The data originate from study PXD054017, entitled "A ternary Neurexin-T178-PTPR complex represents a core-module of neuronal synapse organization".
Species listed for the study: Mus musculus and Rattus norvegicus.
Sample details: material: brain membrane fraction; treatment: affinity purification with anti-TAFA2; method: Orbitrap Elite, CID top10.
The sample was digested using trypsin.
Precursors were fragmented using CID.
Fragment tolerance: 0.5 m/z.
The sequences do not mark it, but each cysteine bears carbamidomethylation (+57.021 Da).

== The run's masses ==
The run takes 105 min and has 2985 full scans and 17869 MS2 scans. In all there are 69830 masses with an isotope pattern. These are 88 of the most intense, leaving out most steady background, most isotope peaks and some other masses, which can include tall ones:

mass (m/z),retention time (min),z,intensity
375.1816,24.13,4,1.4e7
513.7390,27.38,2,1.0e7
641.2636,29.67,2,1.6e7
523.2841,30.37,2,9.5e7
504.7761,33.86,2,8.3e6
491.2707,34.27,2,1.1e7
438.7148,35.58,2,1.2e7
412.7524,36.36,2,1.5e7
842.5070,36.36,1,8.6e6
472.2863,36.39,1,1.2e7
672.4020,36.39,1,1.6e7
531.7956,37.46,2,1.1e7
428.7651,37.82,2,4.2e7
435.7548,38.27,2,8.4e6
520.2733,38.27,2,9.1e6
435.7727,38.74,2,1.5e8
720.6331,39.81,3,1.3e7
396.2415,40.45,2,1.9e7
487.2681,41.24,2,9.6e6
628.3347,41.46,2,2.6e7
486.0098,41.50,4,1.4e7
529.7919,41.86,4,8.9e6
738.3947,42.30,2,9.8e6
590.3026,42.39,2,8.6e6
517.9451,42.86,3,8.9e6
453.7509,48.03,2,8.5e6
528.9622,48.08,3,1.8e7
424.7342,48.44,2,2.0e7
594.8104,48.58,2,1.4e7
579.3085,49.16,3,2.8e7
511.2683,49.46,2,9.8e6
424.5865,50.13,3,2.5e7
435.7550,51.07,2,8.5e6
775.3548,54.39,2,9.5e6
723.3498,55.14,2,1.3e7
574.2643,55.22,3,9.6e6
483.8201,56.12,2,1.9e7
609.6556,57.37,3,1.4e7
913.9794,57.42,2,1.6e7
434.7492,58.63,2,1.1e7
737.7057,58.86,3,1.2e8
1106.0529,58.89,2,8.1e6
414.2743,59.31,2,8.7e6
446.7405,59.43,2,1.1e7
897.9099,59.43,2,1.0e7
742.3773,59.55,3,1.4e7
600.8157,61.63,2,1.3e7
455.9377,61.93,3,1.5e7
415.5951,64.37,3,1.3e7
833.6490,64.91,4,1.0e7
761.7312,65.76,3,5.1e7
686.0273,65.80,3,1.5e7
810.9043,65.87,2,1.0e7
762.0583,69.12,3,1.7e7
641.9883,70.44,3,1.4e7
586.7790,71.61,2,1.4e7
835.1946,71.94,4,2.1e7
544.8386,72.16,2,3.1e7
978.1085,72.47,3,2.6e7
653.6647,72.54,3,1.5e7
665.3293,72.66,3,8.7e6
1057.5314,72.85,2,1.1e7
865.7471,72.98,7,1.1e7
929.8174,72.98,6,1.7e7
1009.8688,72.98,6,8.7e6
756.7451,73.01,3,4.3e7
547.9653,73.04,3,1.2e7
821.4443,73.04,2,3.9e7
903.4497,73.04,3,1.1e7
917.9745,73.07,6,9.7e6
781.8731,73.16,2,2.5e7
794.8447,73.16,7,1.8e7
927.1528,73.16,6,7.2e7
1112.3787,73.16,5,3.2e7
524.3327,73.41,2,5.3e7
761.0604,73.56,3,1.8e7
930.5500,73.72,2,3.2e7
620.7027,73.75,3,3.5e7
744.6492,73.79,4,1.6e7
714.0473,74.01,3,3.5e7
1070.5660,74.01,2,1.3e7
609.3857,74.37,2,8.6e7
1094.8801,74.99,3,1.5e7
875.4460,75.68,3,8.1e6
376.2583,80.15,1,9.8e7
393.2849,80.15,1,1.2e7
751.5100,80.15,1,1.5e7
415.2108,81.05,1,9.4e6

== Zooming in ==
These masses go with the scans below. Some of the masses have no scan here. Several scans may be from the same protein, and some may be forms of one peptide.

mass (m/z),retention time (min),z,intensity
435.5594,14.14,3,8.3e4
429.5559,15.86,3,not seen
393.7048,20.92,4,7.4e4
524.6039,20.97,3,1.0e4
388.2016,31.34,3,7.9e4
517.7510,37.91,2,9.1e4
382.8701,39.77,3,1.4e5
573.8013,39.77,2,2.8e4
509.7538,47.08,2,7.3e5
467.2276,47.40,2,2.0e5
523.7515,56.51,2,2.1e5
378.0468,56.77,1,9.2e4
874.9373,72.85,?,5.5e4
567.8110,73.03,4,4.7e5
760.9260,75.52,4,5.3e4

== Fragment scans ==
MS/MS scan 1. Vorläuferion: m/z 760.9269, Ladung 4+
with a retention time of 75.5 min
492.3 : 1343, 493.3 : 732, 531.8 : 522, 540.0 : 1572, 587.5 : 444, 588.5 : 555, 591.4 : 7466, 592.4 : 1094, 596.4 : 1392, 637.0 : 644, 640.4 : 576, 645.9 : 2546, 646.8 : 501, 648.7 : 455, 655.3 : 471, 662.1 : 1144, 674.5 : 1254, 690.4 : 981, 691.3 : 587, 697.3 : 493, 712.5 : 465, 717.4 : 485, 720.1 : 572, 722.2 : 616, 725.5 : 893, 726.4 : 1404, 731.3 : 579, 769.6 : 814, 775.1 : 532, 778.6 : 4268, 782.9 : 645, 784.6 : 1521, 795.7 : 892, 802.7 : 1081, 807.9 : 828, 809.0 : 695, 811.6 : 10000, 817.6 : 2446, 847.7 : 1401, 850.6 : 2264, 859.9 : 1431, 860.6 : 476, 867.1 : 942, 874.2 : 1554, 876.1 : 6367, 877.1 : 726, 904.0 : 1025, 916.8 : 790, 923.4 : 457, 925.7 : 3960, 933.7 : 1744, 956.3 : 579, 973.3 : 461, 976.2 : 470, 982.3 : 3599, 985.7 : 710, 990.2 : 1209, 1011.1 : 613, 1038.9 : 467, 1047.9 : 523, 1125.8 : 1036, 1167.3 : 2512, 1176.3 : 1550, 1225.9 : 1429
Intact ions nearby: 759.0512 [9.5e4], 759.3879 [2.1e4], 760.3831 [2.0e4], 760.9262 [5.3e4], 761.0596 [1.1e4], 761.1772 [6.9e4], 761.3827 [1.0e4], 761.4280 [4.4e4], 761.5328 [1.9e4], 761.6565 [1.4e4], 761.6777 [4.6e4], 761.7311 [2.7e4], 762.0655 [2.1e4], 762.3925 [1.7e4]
Likeliest peptide: KIPPGAEASNILVGELEFLDRTVVAFVR
Confidence: firm, 99%
Could also be: -
What each peak is: [(492.3, "y4"), (531.8, "y9^2+"), (540.0, "b11^2+"), (588.5, "y10^2+"), (591.4, "y5"), (592.4, "y5 iso1"), (596.4, "b12^2+"), (645.9, "b13^2+"), (662.1, "y11^2+"), (674.5, "b14^2+"), (690.4, "y6"), (726.4, "y12^2+"), (784.6, "b22^3+"), (795.7, "b16^2+"), (817.6, "b23^3+"), (847.7, "y14^2+"), (859.9, "b17^2+"), (867.1, "y15-18^2+"), (876.1, "y15^2+"), (925.7, "y16^2+"), (933.7, "b18^2+"), (982.3, "y17^2+"), (990.2, "b19^2+"), (1125.8, "b21^2+"), (1167.3, "b22-18^2+"), (1176.3, "b22^2+"), (1225.9, "b23^2+")]

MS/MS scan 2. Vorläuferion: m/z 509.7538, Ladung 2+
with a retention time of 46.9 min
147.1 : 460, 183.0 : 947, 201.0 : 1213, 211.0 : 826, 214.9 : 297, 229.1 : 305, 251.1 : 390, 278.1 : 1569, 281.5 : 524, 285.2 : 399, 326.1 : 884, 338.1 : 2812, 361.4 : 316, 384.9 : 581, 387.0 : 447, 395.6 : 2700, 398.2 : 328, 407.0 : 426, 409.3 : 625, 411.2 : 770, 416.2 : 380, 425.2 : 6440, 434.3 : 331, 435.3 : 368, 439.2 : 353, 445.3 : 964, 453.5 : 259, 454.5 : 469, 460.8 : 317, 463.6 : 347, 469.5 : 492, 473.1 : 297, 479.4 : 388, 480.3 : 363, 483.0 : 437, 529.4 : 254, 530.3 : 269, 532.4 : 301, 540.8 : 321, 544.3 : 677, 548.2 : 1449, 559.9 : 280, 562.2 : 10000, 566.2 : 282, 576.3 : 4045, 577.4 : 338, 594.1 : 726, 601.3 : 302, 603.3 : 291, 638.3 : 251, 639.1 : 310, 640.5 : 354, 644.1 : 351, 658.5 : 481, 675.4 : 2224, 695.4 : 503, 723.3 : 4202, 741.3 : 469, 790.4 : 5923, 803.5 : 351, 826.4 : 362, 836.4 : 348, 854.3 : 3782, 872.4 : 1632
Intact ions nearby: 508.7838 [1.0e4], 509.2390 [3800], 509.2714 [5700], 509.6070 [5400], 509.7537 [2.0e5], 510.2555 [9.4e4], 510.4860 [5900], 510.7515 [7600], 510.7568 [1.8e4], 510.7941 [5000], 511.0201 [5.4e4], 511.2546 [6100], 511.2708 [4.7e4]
Likeliest peptide: EVDLHFMK
Confidence: firm, 99%
Could also be: -
What each peak is: [(147.1, "y1"), (201.0, "a2"), (211.0, "b2-18"), (229.1, "b2"), (278.1, "y2"), (326.1, "b3-18"), (338.1, "y5^2+"), (395.6, "y6^2+"), (425.2, "y3"), (439.2, "b4-18"), (445.3, "y7^2+"), (544.3, "y4-18"), (562.2, "y4"), (566.2, "a5"), (576.3, "b5-18"), (577.4, "b5-18 iso1"), (675.4, "y5"), (723.3, "b6-18"), (741.3, "b6"), (790.4, "y6"), (854.3, "b7-18"), (872.4, "b7")]

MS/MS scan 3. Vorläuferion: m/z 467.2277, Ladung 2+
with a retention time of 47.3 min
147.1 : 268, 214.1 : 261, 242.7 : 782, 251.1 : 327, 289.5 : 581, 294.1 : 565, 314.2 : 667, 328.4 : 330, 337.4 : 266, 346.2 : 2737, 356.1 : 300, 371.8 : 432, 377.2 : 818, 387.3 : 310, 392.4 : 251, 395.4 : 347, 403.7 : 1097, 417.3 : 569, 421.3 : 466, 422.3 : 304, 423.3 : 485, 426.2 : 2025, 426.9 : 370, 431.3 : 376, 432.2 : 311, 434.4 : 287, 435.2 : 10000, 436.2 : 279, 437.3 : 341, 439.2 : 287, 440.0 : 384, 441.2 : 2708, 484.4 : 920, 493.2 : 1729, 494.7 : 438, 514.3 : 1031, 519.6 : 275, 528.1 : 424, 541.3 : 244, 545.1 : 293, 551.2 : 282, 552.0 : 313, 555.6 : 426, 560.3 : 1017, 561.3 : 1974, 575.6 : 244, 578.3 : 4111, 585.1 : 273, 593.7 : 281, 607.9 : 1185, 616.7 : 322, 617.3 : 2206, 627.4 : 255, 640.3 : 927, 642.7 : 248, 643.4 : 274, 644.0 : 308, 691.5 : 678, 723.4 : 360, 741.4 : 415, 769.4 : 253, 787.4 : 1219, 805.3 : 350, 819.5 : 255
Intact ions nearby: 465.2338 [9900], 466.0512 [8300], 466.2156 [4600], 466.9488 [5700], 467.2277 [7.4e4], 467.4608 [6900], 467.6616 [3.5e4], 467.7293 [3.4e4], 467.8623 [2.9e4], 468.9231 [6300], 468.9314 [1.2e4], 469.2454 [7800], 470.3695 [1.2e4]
Likeliest peptide: (+27.99)-VDLHFM(+15.99)K
Confidence: good, 90%
Could also be: -
What each peak is: [(147.1, "y1"), (294.1, "y2"), (346.2, "y5^2+"), (356.1, "b3"), (403.7, "y6^2+"), (441.2, "y3"), (493.2, "b4"), (560.3, "y4-18"), (561.3, "y4-17"), (578.3, "y4"), (640.3, "b5"), (691.5, "y5"), (769.4, "b6-18"), (787.4, "b6")]

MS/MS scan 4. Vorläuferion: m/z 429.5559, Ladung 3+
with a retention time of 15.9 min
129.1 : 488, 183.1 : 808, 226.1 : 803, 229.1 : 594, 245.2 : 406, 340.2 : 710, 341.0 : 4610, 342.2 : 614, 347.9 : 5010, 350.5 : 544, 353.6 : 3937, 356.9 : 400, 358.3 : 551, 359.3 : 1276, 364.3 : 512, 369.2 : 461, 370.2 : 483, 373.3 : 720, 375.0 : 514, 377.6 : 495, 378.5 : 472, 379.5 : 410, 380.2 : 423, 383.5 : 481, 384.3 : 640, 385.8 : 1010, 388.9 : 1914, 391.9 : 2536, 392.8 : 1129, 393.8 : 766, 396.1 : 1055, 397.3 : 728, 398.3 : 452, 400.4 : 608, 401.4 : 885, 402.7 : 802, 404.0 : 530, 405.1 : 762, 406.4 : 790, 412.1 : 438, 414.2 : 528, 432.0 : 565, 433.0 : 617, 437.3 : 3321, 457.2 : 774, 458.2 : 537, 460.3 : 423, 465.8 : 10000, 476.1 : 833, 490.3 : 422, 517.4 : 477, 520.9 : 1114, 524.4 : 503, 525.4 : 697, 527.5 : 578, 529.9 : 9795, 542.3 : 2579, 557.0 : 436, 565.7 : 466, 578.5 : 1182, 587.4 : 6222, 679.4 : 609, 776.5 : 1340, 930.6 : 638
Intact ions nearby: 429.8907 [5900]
Likeliest peptide: LDKGPPHQQE(-18.01)R
Confidence: fair, 80%
Could also be: other (speculative, 20%)
What each peak is: [(229.1, "b2"), (353.6, "y9^3+"), (373.3, "b7^2+"), (388.9, "y6^2+"), (391.9, "y10^3+"), (396.1, "b4-18 or y3-18"), (437.3, "y7^2+ or b8^2+"), (465.8, "y8^2+"), (520.9, "y9-18^2+"), (529.9, "y9^2+"), (542.3, "y4"), (557.0, "b10^2+"), (578.5, "y10-18^2+"), (587.4, "y10^2+"), (679.4, "y5"), (776.5, "y6"), (930.6, "y8")]

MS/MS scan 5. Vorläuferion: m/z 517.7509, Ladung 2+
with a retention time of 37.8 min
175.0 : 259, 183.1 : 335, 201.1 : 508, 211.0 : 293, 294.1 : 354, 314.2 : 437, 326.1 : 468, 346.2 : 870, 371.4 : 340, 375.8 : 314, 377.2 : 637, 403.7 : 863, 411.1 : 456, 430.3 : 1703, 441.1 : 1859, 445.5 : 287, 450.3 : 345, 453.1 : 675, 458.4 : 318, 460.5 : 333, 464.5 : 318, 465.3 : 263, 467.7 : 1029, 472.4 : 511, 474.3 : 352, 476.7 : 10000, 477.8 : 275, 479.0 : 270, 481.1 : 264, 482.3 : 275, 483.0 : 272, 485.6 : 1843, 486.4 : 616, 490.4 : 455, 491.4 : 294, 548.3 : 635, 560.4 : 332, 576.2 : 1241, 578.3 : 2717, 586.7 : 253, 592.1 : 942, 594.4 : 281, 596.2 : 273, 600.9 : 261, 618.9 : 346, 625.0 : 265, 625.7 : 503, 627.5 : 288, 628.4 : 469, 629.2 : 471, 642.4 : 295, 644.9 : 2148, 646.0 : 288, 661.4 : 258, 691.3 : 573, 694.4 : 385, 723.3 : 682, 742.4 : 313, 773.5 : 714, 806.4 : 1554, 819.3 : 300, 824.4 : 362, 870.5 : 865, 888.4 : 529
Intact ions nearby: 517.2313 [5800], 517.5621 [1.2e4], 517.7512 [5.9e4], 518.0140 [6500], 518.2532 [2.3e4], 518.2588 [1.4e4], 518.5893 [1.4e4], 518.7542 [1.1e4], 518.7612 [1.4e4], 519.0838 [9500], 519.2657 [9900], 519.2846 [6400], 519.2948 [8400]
Against scan 2, this peptide measures about 15.99 Da heavier. Moved by the same mass, divided by the ion's charge: scan 2's y2 to 294.1, y3 to 441.1, y4 to 578.3, y5 to 691.3, y5^2+ to 346.2.
Likeliest peptide: EVDLHFM(+15.99)K
Confidence: firm, 99%
Could also be: -
What each peak is: [(201.1, "a2"), (211.0, "b2-18"), (294.1, "y2"), (326.1, "b3-18"), (346.2, "y5^2+"), (403.7, "y6^2+"), (441.1, "y3"), (576.2, "b5-18"), (578.3, "y4"), (594.4, "b5"), (691.3, "y5"), (723.3, "b6-18"), (806.4, "y6"), (870.5, "b7-18")]

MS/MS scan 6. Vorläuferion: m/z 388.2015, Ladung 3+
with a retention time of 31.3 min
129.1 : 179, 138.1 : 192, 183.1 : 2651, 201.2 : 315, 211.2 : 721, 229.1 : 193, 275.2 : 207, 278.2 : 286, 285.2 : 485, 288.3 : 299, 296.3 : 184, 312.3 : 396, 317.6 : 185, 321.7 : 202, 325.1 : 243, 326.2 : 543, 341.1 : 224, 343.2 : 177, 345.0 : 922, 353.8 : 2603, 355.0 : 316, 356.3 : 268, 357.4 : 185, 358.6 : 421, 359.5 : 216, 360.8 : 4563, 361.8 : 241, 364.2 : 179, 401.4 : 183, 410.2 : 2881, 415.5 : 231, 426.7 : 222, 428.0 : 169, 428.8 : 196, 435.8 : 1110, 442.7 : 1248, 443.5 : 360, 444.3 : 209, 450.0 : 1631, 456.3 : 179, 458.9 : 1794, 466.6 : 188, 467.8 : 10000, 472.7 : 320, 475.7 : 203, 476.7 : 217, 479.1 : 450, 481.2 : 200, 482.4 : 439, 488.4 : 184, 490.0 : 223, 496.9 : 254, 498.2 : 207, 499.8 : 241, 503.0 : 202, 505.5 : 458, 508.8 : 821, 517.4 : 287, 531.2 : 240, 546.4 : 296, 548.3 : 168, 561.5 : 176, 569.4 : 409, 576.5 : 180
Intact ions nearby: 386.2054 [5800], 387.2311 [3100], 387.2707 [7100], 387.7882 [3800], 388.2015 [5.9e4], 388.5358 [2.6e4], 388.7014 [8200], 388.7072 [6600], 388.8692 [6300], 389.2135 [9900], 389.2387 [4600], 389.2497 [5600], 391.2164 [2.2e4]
Compared with scan 5, the neutral mass is about 128.10 Da heavier. Moved by the same mass, divided by the ion's charge: scan 5's y3 to 569.4 (y4 here), y5^2+ to 410.2 (y6^2+ here), y6^2+ to 467.8 (y7^2+ here).
Likeliest peptide: EVDLHFM(+15.99)KK
Confidence: firm, 99%
Could also be: -
What each peak is: [(275.2, "y2"), (353.8, "y5^2+"), (410.2, "y6^2+"), (435.8, "b7-18^2+"), (458.9, "y7-18^2+"), (467.8, "y7^2+"), (569.4, "y4")]

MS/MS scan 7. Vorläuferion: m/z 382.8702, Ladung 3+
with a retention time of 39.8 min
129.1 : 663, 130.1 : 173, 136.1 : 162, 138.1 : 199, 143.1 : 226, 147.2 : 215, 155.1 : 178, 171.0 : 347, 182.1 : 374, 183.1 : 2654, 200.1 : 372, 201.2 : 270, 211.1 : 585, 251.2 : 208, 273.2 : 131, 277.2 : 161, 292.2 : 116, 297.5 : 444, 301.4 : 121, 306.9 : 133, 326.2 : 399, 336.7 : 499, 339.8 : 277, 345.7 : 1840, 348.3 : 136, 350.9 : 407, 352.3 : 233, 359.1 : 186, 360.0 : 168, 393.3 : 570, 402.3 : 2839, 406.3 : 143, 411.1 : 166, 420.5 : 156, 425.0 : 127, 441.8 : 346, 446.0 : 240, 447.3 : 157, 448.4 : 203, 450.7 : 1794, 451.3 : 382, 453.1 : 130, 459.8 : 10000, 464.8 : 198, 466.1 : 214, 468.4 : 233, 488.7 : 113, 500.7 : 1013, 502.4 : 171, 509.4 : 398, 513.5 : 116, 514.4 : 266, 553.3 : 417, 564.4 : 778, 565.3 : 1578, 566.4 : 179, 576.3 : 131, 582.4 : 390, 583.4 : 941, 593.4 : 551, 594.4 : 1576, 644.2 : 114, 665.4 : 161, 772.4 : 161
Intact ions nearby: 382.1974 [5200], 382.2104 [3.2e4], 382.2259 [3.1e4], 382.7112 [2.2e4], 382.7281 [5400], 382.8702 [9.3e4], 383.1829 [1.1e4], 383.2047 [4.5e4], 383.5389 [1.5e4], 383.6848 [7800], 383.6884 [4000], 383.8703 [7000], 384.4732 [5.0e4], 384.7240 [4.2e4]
Against scan 6, this peptide measures about 15.99 Da lighter. Shifted by that mass, divided by the ion's charge: scan 6's y4 to 553.3, y5^2+ to 345.7, y6^2+ to 402.3, y7^2+ to 459.8.
Likeliest peptide: EVDLHFMKK
Confidence: firm, 99%
Could also be: -
What each peak is: [(147.2, "y1"), (211.1, "b2-18"), (326.2, "b3-18"), (345.7, "y5^2+"), (402.3, "y6^2+"), (450.7, "y7-18^2+"), (459.8, "y7^2+"), (509.4, "y8^2+"), (553.3, "y4"), (594.4, "b5")]

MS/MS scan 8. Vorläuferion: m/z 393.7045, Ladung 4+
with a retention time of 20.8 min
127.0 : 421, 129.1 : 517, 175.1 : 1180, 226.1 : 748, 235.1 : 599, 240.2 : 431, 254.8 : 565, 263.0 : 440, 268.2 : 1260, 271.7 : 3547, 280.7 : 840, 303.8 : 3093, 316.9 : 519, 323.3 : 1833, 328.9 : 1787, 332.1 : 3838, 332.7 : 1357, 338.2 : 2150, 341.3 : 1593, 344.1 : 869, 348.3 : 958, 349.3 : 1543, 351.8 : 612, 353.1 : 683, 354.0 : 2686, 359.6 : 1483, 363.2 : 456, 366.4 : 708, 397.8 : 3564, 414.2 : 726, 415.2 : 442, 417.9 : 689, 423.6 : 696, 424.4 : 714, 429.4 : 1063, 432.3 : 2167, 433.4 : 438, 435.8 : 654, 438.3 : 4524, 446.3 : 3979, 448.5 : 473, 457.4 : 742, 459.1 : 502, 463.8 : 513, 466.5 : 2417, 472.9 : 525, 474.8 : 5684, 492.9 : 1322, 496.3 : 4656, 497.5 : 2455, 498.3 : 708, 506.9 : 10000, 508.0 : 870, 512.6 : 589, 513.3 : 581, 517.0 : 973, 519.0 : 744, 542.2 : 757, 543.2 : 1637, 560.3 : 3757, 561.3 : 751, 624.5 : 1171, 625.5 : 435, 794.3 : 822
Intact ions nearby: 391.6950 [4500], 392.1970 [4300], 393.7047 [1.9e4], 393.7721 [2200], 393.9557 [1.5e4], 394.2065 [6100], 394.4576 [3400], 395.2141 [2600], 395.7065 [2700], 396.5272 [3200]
Likeliest peptide: (-17.03)-QRLDKGPPHQQER
Confidence: firm, 99%
Could also be: -
What each peak is: [(175.1, "y1"), (240.2, "a2"), (268.2, "b2"), (280.7, "y4^2+"), (338.2, "b9^3+"), (341.3, "b6^2+"), (349.3, "y5^2+"), (359.6, "y9^3+"), (363.2, "b3-18"), (397.8, "y6^2+"), (414.2, "y3-18"), (429.4, "b8-18^2+"), (432.3, "y3"), (433.4, "y3 iso1"), (438.3, "b8^2+"), (446.3, "y7^2+"), (474.8, "y8^2+"), (496.3, "b4"), (506.9, "b9^2+"), (543.2, "y4-17"), (560.3, "y4"), (561.3, "y4 iso1"), (624.5, "b5"), (625.5, "b5 iso1"), (794.3, "y6")]

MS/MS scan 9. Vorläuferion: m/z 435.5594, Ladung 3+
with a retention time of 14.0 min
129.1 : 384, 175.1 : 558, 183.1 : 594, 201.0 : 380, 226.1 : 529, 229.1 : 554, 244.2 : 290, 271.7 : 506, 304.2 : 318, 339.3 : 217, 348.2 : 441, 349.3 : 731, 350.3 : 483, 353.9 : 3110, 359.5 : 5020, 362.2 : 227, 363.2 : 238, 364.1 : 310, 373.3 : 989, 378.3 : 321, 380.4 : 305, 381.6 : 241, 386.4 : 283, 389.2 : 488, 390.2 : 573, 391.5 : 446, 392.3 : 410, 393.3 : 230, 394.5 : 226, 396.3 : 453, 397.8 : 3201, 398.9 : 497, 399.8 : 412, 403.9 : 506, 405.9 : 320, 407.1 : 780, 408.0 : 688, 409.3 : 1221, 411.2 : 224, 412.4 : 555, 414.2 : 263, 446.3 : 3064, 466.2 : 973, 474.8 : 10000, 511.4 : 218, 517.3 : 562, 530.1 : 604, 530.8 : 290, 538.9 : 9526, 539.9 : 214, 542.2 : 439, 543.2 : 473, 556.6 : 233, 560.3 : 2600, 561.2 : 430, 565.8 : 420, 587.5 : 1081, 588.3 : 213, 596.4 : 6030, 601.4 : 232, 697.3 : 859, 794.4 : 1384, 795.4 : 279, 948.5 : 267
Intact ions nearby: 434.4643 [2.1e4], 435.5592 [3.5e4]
Relative to scan 8, this peptide measures about 267.13 Da lighter. Recurring here: that scan's y1, y4, y5^2+, y6, y6^2+, y7^2+, y8^2+ and y9^3+. Shifted by that mass, divided by the ion's charge: scan 8's b4 to 229.1 (b2 here), b9^2+ to 373.3 (b7^2+ here).
Likeliest peptide: LDKGPPHQQER
Confidence: firm, 99%
Could also be: -
What each peak is: [(175.1, "y1"), (229.1, "b2"), (304.2, "y2"), (349.3, "y5^2+"), (359.5, "y9^3+"), (373.3, "b7^2+"), (397.8, "y6^2+"), (446.3, "y7^2+"), (466.2, "y8-17^2+ or y8-18^2+"), (474.8, "y8^2+"), (538.9, "y9^2+"), (542.2, "y4-18"), (543.2, "y4-17"), (560.3, "y4"), (561.2, "y4 iso1"), (565.8, "b10^2+"), (587.5, "y10-18^2+"), (596.4, "y10^2+"), (697.3, "y5"), (794.4, "y6"), (795.4, "y6 iso1"), (948.5, "y8")]

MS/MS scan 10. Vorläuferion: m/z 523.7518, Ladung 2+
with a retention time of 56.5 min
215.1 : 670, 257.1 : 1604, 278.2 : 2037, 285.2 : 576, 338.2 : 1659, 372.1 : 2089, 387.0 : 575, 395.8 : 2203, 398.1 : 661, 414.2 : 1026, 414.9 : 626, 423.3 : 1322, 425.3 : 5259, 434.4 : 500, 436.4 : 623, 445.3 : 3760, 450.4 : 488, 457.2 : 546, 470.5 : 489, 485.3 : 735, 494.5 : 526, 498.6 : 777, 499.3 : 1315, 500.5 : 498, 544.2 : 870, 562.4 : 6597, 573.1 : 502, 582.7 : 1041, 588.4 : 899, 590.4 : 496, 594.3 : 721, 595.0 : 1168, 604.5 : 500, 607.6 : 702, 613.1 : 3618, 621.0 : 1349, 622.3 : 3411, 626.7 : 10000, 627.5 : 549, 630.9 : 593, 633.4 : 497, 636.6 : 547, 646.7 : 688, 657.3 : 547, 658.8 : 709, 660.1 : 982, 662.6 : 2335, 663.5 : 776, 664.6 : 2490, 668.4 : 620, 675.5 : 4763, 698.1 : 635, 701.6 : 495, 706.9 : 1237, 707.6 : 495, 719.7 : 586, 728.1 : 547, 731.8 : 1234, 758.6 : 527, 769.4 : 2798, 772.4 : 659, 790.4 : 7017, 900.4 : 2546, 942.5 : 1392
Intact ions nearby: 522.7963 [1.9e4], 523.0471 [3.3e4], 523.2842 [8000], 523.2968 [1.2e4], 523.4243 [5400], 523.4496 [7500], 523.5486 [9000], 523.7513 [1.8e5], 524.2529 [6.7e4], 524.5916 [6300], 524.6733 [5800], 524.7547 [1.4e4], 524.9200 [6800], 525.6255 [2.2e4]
Compared with scan 2, the neutral mass is about 28.00 Da heavier. Shared peaks include scan 2's y2, y3, y4, y5, y5^2+, y6, y6^2+ and y7^2+. Moved by the same mass: that scan's b2 to 257.1, b6 to 769.4, b7 to 900.4.
Likeliest peptide: (+27.99)-EVDLHFMK
Confidence: good, 85%
Could also be: other (speculative, 15%)
What each peak is: [(257.1, "b2"), (278.2, "y2"), (338.2, "y5^2+"), (372.1, "b3"), (395.8, "y6^2+"), (425.3, "y3"), (445.3, "y7^2+"), (457.2, "a4"), (485.3, "b4"), (562.4, "y4"), (622.3, "b5"), (657.3, "y5-18"), (675.5, "y5"), (769.4, "b6"), (772.4, "y6-18"), (790.4, "y6"), (900.4, "b7")]

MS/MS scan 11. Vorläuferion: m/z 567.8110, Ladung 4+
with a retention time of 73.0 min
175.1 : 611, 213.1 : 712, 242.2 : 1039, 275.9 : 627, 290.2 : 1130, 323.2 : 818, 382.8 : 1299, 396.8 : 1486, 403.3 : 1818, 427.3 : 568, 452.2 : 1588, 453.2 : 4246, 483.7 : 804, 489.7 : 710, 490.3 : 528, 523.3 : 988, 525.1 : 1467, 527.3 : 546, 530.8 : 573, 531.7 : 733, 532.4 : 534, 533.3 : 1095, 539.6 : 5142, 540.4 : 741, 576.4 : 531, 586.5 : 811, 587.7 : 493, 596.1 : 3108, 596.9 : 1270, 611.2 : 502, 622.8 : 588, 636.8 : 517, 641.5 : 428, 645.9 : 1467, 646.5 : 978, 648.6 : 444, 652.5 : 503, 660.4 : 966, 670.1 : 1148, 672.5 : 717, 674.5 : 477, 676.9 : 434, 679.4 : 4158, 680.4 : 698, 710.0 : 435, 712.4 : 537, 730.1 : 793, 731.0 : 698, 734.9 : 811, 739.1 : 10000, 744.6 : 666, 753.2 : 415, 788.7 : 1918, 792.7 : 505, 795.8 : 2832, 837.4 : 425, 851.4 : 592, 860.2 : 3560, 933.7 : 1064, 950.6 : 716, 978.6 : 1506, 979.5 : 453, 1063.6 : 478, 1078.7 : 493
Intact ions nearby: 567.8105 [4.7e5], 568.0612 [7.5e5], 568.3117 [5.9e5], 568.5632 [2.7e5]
Against scan 1, this peptide measures about 772.46 Da lighter. Shared peaks include scan 1's b13^2+, b14^2+, b16^2+, b17^2+ and b18^2+. Moved by the same mass, divided by the ion's charge: that scan's b21^2+ to 739.1 (b15^2+ here), y17^2+ to 596.1 (y10^2+ here).
Likeliest peptide: KIPPGAEASNILVGELEFLDR
Confidence: firm, 99%
Could also be: -
What each peak is: [(175.1, "y1"), (242.2, "b2"), (290.2, "y2"), (382.8, "b8^2+"), (396.8, "y6^2+"), (403.3, "y3"), (483.7, "b10^2+"), (533.3, "y4-17"), (539.6, "b11^2+ or y9^2+"), (596.1, "y10^2+"), (645.9, "b13^2+"), (652.5, "y11^2+"), (674.5, "b14^2+"), (679.4, "y5"), (680.4, "y5 iso1"), (739.1, "b15^2+"), (753.2, "y13^2+"), (788.7, "y14^2+"), (795.8, "b16^2+"), (860.2, "b17^2+"), (933.7, "b18^2+"), (978.6, "y8"), (979.5, "y8 iso1"), (1078.7, "b11")]

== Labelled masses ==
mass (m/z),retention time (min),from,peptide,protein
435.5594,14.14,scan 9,LDKGPPHQQER,Slc4a10
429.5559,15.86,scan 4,LDKGPPHQQE(-18.01)R (uncertain),"Slc4a10, if the peptide is right"
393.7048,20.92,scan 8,(-17.03)-QRLDKGPPHQQER,Slc4a10
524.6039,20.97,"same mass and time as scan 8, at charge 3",(-17.03)-QRLDKGPPHQQER,Slc4a10
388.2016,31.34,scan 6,EVDLHFM(+15.99)KK,Slc4a10
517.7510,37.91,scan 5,EVDLHFM(+15.99)K,Slc4a10
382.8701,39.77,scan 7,EVDLHFMKK,Slc4a10
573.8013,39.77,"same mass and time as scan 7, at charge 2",EVDLHFMKK,Slc4a10
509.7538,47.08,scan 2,EVDLHFMK,Slc4a10
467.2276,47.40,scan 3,(+27.99)-VDLHFM(+15.99)K,Slc4a10 (or a close relative)
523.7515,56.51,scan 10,(+27.99)-EVDLHFMK,Slc4a10
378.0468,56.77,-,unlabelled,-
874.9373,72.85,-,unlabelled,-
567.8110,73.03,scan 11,KIPPGAEASNILVGELEFLDR,Slc4a10
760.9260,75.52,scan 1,KIPPGAEASNILVGELEFLDRTVVAFVR,Slc4a10

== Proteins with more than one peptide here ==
- Scans 1, 2, 3, 5, 6, 7, 8, 9, 10 and 11: 7 peptides of Sodium-driven chloride bicarbonate exchanger (Slc4a10, Q5DTL9). These scans cover residues 303-351 of its 1118 residues. 1 of the peptides could also come from a close relative. Scan 4 may belong here too.